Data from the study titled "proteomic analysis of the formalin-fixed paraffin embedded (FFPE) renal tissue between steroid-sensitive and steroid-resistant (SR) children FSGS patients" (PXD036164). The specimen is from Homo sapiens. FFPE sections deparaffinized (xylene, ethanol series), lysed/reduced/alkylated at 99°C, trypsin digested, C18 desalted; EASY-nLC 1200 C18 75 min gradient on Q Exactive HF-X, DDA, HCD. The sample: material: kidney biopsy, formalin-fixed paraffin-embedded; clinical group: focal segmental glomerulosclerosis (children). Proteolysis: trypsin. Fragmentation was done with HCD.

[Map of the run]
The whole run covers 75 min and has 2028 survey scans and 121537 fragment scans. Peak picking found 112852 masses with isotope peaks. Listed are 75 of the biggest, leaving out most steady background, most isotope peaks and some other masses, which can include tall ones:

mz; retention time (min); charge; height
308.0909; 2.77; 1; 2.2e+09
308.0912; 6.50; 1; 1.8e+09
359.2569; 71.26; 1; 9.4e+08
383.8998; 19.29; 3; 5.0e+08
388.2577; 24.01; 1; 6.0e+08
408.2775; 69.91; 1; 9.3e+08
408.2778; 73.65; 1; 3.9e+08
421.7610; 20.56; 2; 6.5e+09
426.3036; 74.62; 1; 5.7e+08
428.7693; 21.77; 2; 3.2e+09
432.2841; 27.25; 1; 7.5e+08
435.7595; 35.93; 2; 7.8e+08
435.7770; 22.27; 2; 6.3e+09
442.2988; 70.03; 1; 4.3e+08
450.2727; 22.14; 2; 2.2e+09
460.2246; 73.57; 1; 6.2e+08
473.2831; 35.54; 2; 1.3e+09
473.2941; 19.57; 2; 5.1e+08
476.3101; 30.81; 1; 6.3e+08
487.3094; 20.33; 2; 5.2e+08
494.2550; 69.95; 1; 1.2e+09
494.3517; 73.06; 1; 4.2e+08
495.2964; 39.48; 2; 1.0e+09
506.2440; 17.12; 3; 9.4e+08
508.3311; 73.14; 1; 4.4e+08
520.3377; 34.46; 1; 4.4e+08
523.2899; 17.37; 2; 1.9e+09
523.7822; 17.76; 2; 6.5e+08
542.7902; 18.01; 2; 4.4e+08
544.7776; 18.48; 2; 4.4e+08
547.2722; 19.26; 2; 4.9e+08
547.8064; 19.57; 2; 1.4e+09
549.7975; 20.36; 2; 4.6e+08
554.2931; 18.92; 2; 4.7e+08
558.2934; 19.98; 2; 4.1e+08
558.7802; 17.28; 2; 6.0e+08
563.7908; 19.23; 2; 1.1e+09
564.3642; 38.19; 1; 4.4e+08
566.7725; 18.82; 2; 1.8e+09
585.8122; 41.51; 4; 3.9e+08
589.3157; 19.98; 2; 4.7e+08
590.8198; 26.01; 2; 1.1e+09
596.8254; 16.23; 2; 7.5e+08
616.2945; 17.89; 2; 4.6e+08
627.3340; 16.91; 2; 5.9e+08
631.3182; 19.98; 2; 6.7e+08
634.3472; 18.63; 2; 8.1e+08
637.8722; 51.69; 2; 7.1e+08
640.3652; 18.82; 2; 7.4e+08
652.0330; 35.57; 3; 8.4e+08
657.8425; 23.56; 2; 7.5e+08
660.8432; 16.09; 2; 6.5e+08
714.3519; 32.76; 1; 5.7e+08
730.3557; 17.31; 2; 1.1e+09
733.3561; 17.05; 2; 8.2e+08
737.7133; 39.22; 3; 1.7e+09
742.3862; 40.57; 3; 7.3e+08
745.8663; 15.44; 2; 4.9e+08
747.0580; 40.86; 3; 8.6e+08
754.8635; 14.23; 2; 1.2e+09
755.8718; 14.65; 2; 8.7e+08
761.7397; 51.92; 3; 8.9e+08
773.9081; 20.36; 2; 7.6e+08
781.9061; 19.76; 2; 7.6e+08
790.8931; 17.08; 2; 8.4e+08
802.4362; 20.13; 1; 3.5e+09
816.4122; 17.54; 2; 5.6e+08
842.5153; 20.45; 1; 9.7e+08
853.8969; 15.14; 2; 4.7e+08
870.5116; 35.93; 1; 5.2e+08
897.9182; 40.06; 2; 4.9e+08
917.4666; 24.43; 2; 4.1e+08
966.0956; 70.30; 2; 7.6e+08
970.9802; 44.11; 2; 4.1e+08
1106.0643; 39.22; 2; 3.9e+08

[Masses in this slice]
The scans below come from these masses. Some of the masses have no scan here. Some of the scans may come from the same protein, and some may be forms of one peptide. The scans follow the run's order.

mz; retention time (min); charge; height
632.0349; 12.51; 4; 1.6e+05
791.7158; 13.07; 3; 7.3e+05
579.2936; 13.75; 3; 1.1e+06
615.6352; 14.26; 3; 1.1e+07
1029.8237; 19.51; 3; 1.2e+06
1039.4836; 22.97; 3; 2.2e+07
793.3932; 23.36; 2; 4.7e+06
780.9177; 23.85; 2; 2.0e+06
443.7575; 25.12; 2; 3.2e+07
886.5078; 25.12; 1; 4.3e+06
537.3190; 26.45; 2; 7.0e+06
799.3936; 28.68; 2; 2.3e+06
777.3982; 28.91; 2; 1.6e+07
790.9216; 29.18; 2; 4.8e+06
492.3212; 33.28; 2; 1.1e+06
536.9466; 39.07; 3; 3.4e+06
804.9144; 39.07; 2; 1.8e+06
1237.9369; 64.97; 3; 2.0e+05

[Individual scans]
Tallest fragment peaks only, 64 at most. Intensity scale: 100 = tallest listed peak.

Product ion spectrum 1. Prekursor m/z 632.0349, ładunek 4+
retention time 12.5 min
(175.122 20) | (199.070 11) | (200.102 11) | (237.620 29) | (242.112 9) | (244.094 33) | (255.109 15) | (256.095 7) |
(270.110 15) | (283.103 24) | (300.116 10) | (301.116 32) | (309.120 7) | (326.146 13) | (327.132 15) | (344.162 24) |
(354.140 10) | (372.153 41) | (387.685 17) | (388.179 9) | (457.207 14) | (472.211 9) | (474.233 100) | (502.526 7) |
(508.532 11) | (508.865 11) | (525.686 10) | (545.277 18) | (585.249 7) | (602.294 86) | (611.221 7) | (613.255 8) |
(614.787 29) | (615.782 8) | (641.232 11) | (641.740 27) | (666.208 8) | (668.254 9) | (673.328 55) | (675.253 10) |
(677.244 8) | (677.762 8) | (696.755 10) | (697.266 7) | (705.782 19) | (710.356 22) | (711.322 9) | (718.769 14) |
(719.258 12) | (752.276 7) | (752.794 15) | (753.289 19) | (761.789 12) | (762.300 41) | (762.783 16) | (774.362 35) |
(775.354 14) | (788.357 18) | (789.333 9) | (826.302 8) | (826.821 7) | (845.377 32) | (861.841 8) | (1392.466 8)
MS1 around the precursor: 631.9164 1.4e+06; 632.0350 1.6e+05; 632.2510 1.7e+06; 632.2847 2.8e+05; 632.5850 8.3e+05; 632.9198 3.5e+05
Fragment assignments: 175.122 [y_1 +R], 774.362 [y_7], 387.685 [y_7^2], 244.094 [b_3 +GDA], 301.116 [b_4 +G], 283.103 [b_4-H2O]
Candidate: GDAGPAGP(+15.99)KGEP(+15.99)GSP(+15.99)GENGAP(+15.99)GQM(+15.99)GPR - 15%; GDAGP(+15.99)AGPKGEP(+15.99)GSP(+15.99)GENGAP(+15.99)GQM(+15.99)GPR - 15%
Localization is not certain.
Source protein: Collagen alpha-1(I) chain (COL1A1, P02452), if the peptide is right

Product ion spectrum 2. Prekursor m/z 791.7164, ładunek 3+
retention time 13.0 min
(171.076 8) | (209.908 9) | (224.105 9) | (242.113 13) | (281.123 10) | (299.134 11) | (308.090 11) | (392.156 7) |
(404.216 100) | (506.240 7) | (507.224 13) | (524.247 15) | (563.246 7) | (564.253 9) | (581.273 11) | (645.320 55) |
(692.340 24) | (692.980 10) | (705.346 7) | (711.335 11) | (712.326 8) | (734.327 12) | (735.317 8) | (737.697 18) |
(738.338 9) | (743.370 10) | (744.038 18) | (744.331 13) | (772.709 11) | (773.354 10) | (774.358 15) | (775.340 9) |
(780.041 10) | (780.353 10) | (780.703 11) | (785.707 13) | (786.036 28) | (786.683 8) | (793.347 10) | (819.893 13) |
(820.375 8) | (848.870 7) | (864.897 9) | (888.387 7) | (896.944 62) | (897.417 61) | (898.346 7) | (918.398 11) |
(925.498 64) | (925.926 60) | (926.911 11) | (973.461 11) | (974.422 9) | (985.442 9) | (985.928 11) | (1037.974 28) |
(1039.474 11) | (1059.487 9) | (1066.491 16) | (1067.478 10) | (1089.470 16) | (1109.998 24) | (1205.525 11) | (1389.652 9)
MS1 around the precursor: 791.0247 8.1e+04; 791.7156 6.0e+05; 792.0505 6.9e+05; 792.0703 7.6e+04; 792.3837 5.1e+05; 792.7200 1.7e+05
Fragment assignments: 404.216 [y_4], 645.320 [y_7 +P(+15.99)GA], 774.358 [y_8 +E], 918.398 [y_10 +SG], 1089.470 [y_12 +GN], 819.893 [y_18^2], 896.944 [y_20^2 +PG], 1037.974 [y_23^2 +PQG], 1066.491 [y_24^2 +G], 711.335 [y_24^3], 1109.998 [y_25^2 +S], 242.113 [b_3 +GPS], 299.134 [b_4 +G], 524.247 [b_6 +PQ], 581.273 [b_7 +G], 1059.487 [b_13], 864.897 [b_20^2], 985.442 [b_23^2 +P(+15.99)GA], 734.327 [y_16-NH3^2], 224.105 [b_3-H2O], 281.123 [b_4-H2O], 506.240 [b_6-H2O], 507.224 [b_6-NH3], 563.246 [b_7-H2O], 775.340 [b_10-NH3], 785.707 [precursor-H2O^3], 786.036 [precursor-NH3^3], 171.076 [int(P(+15.99)G)]
Candidate: GPSGPQGPGGPP(+15.99)GPKGNSGEP(+15.99)GAP(+15.99)GSK - 30%
Source protein: Collagen alpha-1(I) chain (COL1A1, P02452), if the peptide is right

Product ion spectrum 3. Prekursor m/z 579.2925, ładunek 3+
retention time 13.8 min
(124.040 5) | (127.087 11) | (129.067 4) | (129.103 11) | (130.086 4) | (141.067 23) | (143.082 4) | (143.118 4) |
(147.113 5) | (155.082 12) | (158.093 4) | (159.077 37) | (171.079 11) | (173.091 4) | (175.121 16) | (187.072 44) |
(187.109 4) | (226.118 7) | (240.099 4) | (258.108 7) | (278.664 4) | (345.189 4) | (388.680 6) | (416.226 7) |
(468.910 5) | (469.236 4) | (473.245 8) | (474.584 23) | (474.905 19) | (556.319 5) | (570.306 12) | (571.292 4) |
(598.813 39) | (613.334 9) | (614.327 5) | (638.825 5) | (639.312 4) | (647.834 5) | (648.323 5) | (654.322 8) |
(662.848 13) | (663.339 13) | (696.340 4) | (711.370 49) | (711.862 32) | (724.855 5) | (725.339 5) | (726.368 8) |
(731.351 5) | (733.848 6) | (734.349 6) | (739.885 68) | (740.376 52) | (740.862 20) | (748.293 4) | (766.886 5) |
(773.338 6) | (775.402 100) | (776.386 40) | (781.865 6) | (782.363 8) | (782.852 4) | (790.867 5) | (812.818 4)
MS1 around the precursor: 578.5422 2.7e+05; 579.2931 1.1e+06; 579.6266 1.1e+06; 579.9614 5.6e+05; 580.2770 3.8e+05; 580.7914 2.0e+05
Fragment assignments: 175.121 [y_1 +R], 556.319 [y_5], 278.664 [y_5^2], 613.334 [y_6 +G], 570.306 [y_11^2], 598.813 [y_12^2 +G], 662.848 [y_13^2 +Q], 711.370 [y_14^2 +P], 739.885 [y_15^2 +G], 775.402 [y_16^2 +A], 187.072 [b_2 +GE], 258.108 [b_3 +A], 639.312 [b_14^2], 158.093 [y_1-NH3], 654.322 [y_13-NH3^2], 731.351 [y_15-NH3^2], 766.886 [y_16-NH3^2], 240.099 [b_3-H2O], 159.077 [a_2], 127.087 [int(GP-CO)], 129.067 [int(AG)], 155.082 [int(GP)], 226.118 [int(PQ)]
Candidate: GEAGPQGPRGSEGPQGVR - 99%
Source protein: Collagen alpha-1(I) chain (COL1A1, P02452)

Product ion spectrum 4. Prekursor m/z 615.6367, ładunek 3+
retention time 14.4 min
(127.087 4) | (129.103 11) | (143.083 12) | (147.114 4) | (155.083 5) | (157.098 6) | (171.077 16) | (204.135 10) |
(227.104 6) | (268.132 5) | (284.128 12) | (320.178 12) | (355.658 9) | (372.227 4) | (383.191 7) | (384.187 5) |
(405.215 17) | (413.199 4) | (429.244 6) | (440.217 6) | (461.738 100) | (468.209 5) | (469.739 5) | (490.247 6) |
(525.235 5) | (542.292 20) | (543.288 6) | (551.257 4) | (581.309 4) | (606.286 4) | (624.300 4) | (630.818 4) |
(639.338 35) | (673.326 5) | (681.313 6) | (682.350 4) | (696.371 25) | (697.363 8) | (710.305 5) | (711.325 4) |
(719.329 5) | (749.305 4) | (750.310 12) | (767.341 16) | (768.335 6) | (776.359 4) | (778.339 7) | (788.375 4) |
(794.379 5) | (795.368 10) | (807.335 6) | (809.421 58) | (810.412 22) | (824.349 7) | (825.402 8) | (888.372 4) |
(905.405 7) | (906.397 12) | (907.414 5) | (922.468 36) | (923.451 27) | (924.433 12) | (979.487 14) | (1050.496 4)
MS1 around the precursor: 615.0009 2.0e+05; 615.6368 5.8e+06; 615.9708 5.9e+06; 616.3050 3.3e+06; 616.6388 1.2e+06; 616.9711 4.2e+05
Fragment assignments: 147.114 [y_1 +K], 204.135 [y_2 +G], 372.227 [y_4 +PA], 429.244 [y_5 +G], 542.292 [y_6 +P(+15.99)], 320.178 [y_7^2 +P], 696.371 [y_8 +G], 809.421 [y_9 +P(+15.99)], 405.215 [y_9^2], 922.468 [y_10 +P(+15.99)], 461.738 [y_10^2], 979.487 [y_11 +G], 490.247 [y_11^2], 788.375 [y_18^2], 157.098 [b_2 +VG], 383.191 [b_4 +P(+15.99)P(+15.99)], 440.217 [b_5 +G], 624.300 [b_7 +PS], 681.313 [b_8 +G], 795.368 [b_9 +N], 606.286 [b_7-H2O], 778.339 [b_9-NH3], 905.405 [b_11-H2O], 906.397 [b_11-NH3], 129.103 [a_2], 127.087 [int(GP-CO)], 143.083 [int(GP(+15.99)-CO)], 155.083 [int(GP)], 171.077 [int(GP(+15.99))], 227.104 [int(P(+15.99)P(+15.99))], 268.132 [int(P(+15.99)GP)], 284.128 [int(GP(+15.99)P(+15.99))], 468.209 [int(P(+15.99)P(+15.99)GPS)], 525.235 [int(P(+15.99)P(+15.99)GPSG)]
Candidate: VGP(+15.99)P(+15.99)GPSGNAGP(+15.99)P(+15.99)GPP(+15.99)GPAGK - 70%
Source protein: Collagen alpha-1(I) chain (COL1A1, P02452), if the peptide is right

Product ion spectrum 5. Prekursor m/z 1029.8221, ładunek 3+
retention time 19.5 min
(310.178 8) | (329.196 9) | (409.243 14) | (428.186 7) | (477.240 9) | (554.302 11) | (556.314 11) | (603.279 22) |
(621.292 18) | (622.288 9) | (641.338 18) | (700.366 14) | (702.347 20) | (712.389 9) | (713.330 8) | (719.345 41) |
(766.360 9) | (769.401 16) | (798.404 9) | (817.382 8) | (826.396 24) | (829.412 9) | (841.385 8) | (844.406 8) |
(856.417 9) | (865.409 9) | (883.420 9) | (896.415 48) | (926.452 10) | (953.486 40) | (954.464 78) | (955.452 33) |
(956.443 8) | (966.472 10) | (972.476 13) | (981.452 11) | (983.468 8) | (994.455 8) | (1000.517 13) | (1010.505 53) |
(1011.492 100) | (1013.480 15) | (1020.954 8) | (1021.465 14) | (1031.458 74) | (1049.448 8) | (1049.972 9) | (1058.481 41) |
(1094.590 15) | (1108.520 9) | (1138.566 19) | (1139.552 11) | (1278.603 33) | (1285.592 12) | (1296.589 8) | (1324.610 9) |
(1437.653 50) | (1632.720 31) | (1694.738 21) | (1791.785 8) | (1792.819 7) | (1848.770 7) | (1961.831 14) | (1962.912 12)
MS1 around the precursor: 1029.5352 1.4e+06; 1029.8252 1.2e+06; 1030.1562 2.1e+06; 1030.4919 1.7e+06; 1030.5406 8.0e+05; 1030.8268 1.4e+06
Fragment assignments: none made
Candidate: unidentified

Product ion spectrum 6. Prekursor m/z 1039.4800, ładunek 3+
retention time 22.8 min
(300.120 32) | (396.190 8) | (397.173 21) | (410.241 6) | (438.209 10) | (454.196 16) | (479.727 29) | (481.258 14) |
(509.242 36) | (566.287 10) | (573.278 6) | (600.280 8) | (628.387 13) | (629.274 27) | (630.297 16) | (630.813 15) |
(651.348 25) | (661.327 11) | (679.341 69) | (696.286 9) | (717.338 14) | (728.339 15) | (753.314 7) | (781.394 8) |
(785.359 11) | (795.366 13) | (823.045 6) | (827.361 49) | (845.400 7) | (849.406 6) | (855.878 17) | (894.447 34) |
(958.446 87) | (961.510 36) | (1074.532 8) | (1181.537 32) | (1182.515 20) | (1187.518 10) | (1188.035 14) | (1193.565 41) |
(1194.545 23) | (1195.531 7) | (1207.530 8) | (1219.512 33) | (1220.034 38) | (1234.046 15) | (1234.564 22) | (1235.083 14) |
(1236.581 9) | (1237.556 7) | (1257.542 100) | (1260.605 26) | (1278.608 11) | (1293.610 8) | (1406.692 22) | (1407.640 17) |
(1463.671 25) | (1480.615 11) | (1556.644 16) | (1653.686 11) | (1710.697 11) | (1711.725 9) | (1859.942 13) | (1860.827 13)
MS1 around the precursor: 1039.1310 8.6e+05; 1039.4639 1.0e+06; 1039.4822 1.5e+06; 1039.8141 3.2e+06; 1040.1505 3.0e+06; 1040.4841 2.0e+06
Fragment assignments: 573.278 [y_5], 630.297 [y_6 +G], 717.338 [y_7 +S], 845.400 [y_9 +GA], 958.446 [y_10 +P(+15.99)], 479.727 [y_10^2], 1257.542 [y_13 +P(+15.99)GE], 629.274 [y_13^2], 1556.644 [y_16 +P(+15.99)GE], 1653.686 [y_17 +P], 827.361 [y_17^2], 855.878 [y_18^2 +G], 679.341 [b_8], 849.406 [b_10 +P(+15.99)G], 1074.532 [b_12 +PQ], 1278.608 [b_14 +GF], 1406.692 [b_15 +Q], 1463.671 [b_16 +G], 781.394 [y_9-CH4SO], 795.366 [y_17-CH4SO^2], 661.327 [b_8-H2O], 1260.605 [b_14-H2O], 651.348 [a_8], 300.120 [int(P(+15.99)GE)], 396.190 [int(P(+15.99)GPQ)], 397.173 [int(PP(+15.99)GE)], 600.280 [int(P(+15.99)GPQGF)]
Candidate: GLP(+15.99)GPP(+15.99)GAP(+15.99)GPQGFQGPP(+15.99)GEP(+15.99)GEP(+15.99)GASGPM(+15.99)GPR - 35%
Source protein: Collagen alpha-1(I) chain (COL1A1, P02452), if the peptide is right

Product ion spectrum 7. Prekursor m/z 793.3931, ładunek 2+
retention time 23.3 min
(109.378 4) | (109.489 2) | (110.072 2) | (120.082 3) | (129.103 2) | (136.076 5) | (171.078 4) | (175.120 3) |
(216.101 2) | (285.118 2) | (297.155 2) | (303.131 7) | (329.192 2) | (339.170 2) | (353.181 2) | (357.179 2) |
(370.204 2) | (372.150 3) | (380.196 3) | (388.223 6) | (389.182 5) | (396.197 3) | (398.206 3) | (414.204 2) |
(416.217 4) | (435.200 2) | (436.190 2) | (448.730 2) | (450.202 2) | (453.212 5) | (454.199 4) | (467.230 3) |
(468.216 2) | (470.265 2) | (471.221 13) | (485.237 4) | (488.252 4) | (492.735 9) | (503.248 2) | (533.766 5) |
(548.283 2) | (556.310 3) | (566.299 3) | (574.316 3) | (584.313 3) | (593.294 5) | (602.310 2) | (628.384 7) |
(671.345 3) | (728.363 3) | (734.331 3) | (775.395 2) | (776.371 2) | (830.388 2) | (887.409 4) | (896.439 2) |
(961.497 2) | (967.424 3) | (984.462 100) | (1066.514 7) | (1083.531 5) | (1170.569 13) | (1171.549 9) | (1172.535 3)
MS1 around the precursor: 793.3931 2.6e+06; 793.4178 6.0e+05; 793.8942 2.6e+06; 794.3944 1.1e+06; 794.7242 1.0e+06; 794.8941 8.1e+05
Fragment assignments: 175.120 [y_1 +R], 329.192 [y_3 +GP], 830.388 [y_8], 887.409 [y_9 +G], 984.462 [y_10 +P], 492.735 [y_10^2], 1083.531 [y_11 +V], 303.131 [b_4], 416.217 [b_5 +I], 503.248 [b_6 +S], 435.200 [y_9-H2O^2], 1066.514 [y_11-NH3], 171.078 [b_2-H2O], 285.118 [b_4-H2O], 398.206 [b_5-H2O], 485.237 [b_6-H2O], 584.313 [b_7-H2O], 388.223 [a_5], 216.101 [int(TGG)], 339.170 [int(PSGP)]
Candidate: STGGISVPGP(+15.99)M(+15.99)GPSGPR - 30%; STGGISVPGPM(+15.99)GP(+15.99)SGPR - 30%; STGGISVPGP(+15.99)MGP(+15.99)SGPR - 5%
Localization is not certain.
Source protein: Collagen alpha-1(I) chain (COL1A1, P02452), if the peptide is right

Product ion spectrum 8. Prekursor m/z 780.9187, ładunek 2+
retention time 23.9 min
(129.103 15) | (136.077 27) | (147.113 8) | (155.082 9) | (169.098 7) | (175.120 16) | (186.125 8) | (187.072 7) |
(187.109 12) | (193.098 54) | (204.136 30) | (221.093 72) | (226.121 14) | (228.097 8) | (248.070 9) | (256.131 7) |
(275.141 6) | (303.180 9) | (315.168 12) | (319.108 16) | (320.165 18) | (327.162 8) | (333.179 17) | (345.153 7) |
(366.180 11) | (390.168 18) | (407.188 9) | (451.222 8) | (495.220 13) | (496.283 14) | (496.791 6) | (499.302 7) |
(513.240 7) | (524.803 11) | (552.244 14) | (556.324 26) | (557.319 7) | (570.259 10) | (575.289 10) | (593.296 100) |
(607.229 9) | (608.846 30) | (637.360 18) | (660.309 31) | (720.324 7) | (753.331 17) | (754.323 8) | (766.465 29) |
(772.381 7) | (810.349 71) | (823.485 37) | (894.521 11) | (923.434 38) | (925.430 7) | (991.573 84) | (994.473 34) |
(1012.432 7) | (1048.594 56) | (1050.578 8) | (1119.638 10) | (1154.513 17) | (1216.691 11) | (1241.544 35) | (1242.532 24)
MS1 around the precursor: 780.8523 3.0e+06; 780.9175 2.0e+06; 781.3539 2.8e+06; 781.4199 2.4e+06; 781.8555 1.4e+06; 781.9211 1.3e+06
Fragment assignments: none made
Candidate: unidentified

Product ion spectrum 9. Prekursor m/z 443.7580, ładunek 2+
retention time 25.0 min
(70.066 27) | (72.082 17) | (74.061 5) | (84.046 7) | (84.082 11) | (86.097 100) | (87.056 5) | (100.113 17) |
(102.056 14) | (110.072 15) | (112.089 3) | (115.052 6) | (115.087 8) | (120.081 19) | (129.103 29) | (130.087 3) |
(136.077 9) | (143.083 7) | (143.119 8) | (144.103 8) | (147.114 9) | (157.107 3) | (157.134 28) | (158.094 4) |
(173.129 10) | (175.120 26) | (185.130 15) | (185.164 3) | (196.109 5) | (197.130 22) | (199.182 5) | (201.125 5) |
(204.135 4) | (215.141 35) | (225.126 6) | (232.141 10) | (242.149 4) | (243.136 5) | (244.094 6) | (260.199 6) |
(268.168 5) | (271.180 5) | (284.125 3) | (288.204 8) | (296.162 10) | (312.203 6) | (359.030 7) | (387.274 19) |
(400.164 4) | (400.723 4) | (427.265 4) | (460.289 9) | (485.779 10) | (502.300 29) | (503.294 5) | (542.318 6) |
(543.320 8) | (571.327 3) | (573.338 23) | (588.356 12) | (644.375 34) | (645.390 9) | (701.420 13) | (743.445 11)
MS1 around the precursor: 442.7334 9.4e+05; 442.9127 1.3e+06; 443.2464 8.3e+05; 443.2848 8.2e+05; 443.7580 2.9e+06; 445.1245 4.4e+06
Fragment assignments: 175.120 [y_1 +R], 288.204 [y_2 +L], 387.274 [y_3 +V], 502.300 [y_4 +D], 573.338 [y_5 +A], 644.375 [y_6 +A], 243.136 [b_2 +EL], 157.107 [y_1-H2O], 158.094 [y_1-NH3], 271.180 [y_2-NH3], 225.126 [b_2-H2O], 296.162 [b_3-H2O], 102.056 [a_1], 215.141 [a_2], 115.087 [int(AA-CO)], 143.083 [int(AA)], 157.134 [int(LA-CO)], 185.130 [int(LA)], 72.082 [immonium V], 84.046 [immonium E-H2O], 86.097 [immonium L/I]
Candidate: ELAADVLR - 99%
Source protein: Aromatic-L-amino-acid decarboxylase (DDC, P20711)

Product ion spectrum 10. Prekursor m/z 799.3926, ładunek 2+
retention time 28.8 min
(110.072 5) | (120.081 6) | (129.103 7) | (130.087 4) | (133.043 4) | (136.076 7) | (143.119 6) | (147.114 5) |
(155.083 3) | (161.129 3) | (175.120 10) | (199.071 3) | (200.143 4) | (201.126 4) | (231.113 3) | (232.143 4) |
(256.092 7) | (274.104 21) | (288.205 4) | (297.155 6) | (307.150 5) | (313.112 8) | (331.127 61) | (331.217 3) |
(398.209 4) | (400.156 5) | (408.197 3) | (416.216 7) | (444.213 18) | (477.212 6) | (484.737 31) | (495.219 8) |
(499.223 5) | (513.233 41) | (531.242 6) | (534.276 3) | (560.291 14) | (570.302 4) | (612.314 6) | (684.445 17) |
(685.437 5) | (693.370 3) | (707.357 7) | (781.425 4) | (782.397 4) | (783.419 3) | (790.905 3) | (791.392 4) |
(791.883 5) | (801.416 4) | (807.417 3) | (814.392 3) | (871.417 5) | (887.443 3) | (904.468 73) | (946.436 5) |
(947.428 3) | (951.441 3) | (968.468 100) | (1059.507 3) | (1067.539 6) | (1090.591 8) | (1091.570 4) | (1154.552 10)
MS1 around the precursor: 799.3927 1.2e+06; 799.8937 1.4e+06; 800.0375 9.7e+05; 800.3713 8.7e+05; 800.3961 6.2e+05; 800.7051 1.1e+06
Fragment assignments: 175.120 [y_1 +R], 570.302 [y_6], 814.392 [y_8 +PM(+15.99)], 871.417 [y_9 +G], 968.468 [y_10 +P], 484.737 [y_10^2], 1067.539 [y_11 +V], 534.276 [y_11^2], 1154.552 [y_12 +S], 274.104 [b_3 +(+27.99)-STG], 331.127 [b_4 +G], 444.213 [b_5 +I], 531.242 [b_6 +S], 398.209 [y_4-H2O], 807.417 [y_9-CH4SO], 904.468 [y_10-CH4SO], 951.441 [y_10-NH3], 199.071 [b_2-H2O], 256.092 [b_3-H2O], 313.112 [b_4-H2O], 513.233 [b_6-H2O], 612.314 [b_7-H2O], 416.216 [a_5], 155.083 [int(PG)], 201.126 [int(IS)]
Candidate: (+27.99)-STGGISVPGPM(+15.99)GPSGPR - 80%; (+27.99)-STGGISVPGP(+15.99)MGPSGPR - 10%
Localization is not certain.
Source protein: Collagen alpha-1(I) chain (COL1A1, P02452)

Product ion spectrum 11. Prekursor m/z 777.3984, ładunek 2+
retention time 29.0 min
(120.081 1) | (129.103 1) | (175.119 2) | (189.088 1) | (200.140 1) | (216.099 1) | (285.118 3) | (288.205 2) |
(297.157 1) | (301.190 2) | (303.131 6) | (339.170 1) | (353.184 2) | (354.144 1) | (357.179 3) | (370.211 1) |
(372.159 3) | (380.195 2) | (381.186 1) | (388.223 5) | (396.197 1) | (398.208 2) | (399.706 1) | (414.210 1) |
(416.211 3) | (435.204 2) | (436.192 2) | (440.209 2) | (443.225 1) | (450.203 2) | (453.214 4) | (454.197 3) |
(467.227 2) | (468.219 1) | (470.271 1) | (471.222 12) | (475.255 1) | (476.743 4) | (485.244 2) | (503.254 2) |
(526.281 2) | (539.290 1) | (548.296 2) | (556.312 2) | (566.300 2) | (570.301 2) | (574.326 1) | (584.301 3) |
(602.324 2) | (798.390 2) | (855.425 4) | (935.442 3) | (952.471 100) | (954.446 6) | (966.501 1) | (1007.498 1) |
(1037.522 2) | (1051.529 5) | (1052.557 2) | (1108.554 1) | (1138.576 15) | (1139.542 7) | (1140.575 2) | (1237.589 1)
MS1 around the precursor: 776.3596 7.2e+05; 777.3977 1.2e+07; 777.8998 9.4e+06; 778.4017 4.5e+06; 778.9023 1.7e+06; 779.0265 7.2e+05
Fragment assignments: 175.119 [y_1 +R], 570.301 [y_6], 798.390 [y_8 +PM], 399.706 [y_8^2], 855.425 [y_9 +G], 952.471 [y_10 +P], 476.743 [y_10^2], 1051.529 [y_11 +V], 526.281 [y_11^2], 189.088 [b_2 +ST], 303.131 [b_4 +GG], 416.211 [b_5 +I], 503.254 [b_6 +S], 602.324 [b_7 +V], 1138.576 [b_13], 935.442 [y_10-NH3], 468.219 [y_10-NH3^2], 285.118 [b_4-H2O], 398.208 [b_5-H2O], 485.244 [b_6-H2O], 584.301 [b_7-H2O], 388.223 [a_5], 475.255 [a_6], 574.326 [a_7], 216.099 [int(TGG)], 339.170 [int(PSGP)]
Candidate: STGGISVPGPMGPSGPR - 99%
Source protein: Collagen alpha-1(I) chain (COL1A1, P02452)

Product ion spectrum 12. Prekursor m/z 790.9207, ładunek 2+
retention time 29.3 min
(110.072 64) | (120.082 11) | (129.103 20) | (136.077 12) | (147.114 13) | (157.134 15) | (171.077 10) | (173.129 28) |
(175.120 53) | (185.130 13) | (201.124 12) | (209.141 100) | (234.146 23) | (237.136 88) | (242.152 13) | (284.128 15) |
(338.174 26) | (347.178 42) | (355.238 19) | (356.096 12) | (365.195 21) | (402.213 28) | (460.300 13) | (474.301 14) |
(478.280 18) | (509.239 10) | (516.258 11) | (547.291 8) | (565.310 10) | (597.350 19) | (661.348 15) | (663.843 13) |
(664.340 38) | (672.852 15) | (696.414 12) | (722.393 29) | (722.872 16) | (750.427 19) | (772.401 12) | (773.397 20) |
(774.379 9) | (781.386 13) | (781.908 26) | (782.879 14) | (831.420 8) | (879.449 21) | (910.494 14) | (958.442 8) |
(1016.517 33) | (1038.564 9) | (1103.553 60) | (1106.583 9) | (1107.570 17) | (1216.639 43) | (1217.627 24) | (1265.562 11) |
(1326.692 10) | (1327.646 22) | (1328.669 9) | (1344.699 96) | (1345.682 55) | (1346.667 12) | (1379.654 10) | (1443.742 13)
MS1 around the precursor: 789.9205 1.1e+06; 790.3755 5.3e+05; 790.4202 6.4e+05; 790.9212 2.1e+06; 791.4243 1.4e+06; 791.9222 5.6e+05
Fragment assignments: 175.120 [y_1 +R], 474.301 [y_4 +SLV], 750.427 [y_6 +FE], 879.449 [y_7 +E], 1016.517 [y_8 +H], 1103.553 [y_9 +S], 1216.639 [y_10 +L], 1344.699 [y_11 +Q], 672.852 [y_11^2], 722.393 [y_12^2 +V], 237.136 [b_2 +HV], 365.195 [b_3 +Q], 478.280 [b_4 +L], 565.310 [b_5 +S], 831.420 [b_7 +HE], 1326.692 [y_11-H2O], 663.843 [y_11-H2O^2], 664.340 [y_11-NH3^2], 209.141 [a_2], 781.908 [precursor-H2O^2], 173.129 [int(LS-CO)], 201.124 [int(LS)], 242.152 [int(QL)], 110.072 [immonium H], 120.082 [immonium F]
Candidate: HVQLSHEFESLVR - 99%
Source protein: Aromatic-L-amino-acid decarboxylase (DDC, P20711)

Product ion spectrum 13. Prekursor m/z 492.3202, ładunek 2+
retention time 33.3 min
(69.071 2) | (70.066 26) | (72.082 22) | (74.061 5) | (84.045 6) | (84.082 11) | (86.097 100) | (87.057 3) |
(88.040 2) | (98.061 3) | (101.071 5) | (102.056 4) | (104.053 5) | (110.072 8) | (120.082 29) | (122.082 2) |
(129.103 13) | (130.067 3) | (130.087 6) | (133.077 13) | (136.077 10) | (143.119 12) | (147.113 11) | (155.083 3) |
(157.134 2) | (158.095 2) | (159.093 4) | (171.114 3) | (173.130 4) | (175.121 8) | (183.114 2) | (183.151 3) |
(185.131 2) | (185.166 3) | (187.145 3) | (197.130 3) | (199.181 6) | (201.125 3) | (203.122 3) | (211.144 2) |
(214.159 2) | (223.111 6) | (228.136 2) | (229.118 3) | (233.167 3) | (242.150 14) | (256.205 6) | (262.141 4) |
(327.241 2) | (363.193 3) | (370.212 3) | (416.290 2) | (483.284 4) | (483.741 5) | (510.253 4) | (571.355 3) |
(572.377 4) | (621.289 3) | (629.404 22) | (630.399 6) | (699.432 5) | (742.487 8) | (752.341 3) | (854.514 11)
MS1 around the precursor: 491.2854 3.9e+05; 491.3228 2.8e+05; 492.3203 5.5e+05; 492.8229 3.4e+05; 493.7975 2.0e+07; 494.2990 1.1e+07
Fragment assignments: 147.113 [y_1 +K], 416.290 [y_3 +K(+27.99)L], 572.377 [y_5 +GV], 629.404 [y_6 +G], 742.487 [y_7 +I], 242.150 [b_3 +AGL], 129.103 [y_1-H2O], 130.087 [y_1-NH3], 101.071 [a_2], 214.159 [a_3], 143.119 [int(GL-CO)], 171.114 [int(GL)], 228.136 [int(IGG)], 370.212 [int(GGVK(+27.99))], 72.082 [immonium V], 84.082 [immonium K-NH3], 86.097 [immonium L/I]
Candidate: AGLIGGVK(+27.99)LK - 90%
Source protein: Aromatic-L-amino-acid decarboxylase (DDC, P20711)

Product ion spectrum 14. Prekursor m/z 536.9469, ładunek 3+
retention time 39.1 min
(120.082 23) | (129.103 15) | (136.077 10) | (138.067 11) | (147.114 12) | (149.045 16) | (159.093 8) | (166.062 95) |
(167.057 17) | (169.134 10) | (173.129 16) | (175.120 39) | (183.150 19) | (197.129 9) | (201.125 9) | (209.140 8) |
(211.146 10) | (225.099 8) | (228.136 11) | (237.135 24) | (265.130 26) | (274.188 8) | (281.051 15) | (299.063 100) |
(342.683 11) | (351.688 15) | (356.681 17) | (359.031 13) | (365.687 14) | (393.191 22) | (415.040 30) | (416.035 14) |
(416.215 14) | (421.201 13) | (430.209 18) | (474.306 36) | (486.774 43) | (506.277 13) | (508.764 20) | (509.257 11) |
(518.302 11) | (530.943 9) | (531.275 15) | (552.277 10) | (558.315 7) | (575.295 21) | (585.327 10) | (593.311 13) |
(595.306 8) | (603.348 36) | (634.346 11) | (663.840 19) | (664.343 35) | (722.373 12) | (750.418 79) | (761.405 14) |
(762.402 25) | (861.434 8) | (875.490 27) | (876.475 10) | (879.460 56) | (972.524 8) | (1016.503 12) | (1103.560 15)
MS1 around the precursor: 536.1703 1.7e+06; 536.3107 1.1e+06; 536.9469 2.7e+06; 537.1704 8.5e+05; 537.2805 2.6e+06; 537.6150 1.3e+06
Relative to scan 12, the neutral mass is about 27.99 Da heavier. The peaks in common include that scan's y_1, y_4, y_6, y_7 and y_9. Moved by the same mass: that scan's b_2 to 265.130, b_3 to 393.191, b_4 to 506.277, b_5 to 593.311.
Fragment assignments: 175.120 [y_1 +R], 274.188 [y_2 +V], 474.306 [y_4 +SL], 603.348 [y_5 +E], 750.418 [y_6 +F], 879.460 [y_7 +E], 508.764 [y_8^2 +H], 1103.560 [y_9 +S], 552.277 [y_9^2], 166.062 [b_1 +(+27.99)-H], 265.130 [b_2 +V], 393.191 [b_3 +Q], 506.277 [b_4 +L], 593.311 [b_5 +S], 365.687 [b_6^2 +H], 430.209 [b_7^2 +E], 663.840 [y_11-H2O^2], 664.343 [y_11-NH3^2], 575.295 [b_5-H2O], 356.681 [b_6-H2O^2], 421.201 [b_7-H2O^2], 138.067 [a_1], 237.135 [a_2], 530.943 [precursor-H2O^3], 531.275 [precursor-NH3^3], 173.129 [int(LS-CO)], 201.125 [int(LS)], 225.099 [int(SH)], 228.136 [int(VQ)], 120.082 [immonium F]
Candidate: (+27.99)-HVQLSHEFESLVR - 85%
Source protein: Aromatic-L-amino-acid decarboxylase (DDC, P20711)

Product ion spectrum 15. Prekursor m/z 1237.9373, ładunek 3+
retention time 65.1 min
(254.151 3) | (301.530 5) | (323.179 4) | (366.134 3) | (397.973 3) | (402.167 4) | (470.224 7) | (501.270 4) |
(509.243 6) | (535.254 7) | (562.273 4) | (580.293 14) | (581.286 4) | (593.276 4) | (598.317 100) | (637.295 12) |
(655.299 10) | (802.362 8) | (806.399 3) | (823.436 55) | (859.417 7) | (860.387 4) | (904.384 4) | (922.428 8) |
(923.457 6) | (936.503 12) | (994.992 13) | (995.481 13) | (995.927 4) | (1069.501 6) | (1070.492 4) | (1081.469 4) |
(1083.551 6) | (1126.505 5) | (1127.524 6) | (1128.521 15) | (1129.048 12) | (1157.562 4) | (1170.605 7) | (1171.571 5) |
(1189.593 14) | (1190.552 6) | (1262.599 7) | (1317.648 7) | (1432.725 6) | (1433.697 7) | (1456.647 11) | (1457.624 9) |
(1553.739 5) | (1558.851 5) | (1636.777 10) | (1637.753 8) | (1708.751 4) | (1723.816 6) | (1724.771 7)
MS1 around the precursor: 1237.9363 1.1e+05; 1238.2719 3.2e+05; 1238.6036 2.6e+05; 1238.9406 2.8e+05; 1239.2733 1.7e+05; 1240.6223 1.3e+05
Fragment assignments: 501.270 [y_4], 598.317 [y_5 +P], 823.436 [y_7 +PQ], 936.503 [y_8 +L], 1170.605 [y_10 +SF], 1432.725 [y_12 +DF], 1636.777 [y_14 +GF], 994.992 [y_18^2], 402.167 [b_5], 655.299 [b_8 +PVG], 922.428 [b_11 +PP(+15.99)G], 1456.647 [b_17], 1553.739 [b_18 +P], 1723.816 [b_20 +P(+15.99)G], 581.286 [y_5-NH3], 806.399 [y_7-NH3], 637.295 [b_8-H2O], 254.151 [int(GPV)], 535.254 [int(P(+15.99)P(+15.99)GPPG)]
Candidate: TGDAGPVGPP(+15.99)GP(+15.99)P(+15.99)GPPGPP(+15.99)GPPSAGFDFSFLPQPPQEK - 15%; TGDAGPVGP(+15.99)PGPP(+15.99)GPP(+15.99)GPP(+15.99)GPPSAGFDFSFLPQPPQEK - 15%
Localization is not certain.
Source protein: Collagen alpha-1(I) chain (COL1A1, P02452), if the peptide is right

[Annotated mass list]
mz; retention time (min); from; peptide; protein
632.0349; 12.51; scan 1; GDAGPAGP(+15.99)KGEP(+15.99)GSP(+15.99)GENGAP(+15.99)GQM(+15.99)GPR (only a guess); COL1A1, if the peptide is right
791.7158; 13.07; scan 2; GPSGPQGPGGPP(+15.99)GPKGNSGEP(+15.99)GAP(+15.99)GSK (only a guess); COL1A1, if the peptide is right
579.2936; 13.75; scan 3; GEAGPQGPRGSEGPQGVR; COL1A1
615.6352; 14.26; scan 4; VGP(+15.99)P(+15.99)GPSGNAGP(+15.99)P(+15.99)GPP(+15.99)GPAGK (uncertain); COL1A1, if the peptide is right
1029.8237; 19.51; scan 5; no label; -
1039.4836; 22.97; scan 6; GLP(+15.99)GPP(+15.99)GAP(+15.99)GPQGFQGPP(+15.99)GEP(+15.99)GEP(+15.99)GASGPM(+15.99)GPR (only a guess); COL1A1, if the peptide is right
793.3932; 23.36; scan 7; STGGISVPGP(+15.99)M(+15.99)GPSGPR (only a guess); COL1A1, if the peptide is right
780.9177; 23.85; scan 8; no label; -
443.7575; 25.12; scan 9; ELAADVLR; DDC
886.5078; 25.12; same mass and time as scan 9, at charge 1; ELAADVLR; DDC
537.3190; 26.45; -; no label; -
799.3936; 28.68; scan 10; (+27.99)-STGGISVPGPM(+15.99)GPSGPR (site uncertain); COL1A1
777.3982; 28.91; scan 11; STGGISVPGPMGPSGPR; COL1A1
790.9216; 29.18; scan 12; HVQLSHEFESLVR; DDC
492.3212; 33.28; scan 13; AGLIGGVK(+27.99)LK; DDC
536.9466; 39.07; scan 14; (+27.99)-HVQLSHEFESLVR; DDC
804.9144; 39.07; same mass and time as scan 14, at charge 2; (+27.99)-HVQLSHEFESLVR; DDC
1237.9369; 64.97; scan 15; TGDAGPVGPP(+15.99)GP(+15.99)P(+15.99)GPPGPP(+15.99)GPPSAGFDFSFLPQPPQEK (only a guess); COL1A1, if the peptide is right

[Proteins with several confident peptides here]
- Scans 3, 10 and 11: 2 peptides of Collagen alpha-1(I) chain (COL1A1, P02452). These scans cover residues 171-187 and 353-370 of its 1464 residues. Scans 1, 2, 4, 6, 7 and 15 may belong here too.
- Scans 9, 12, 13 and 14: 3 peptides of Aromatic-L-amino-acid decarboxylase (DDC, P20711). These scans cover residues 198-207, 381-393 and 469-476 of its 480 residues.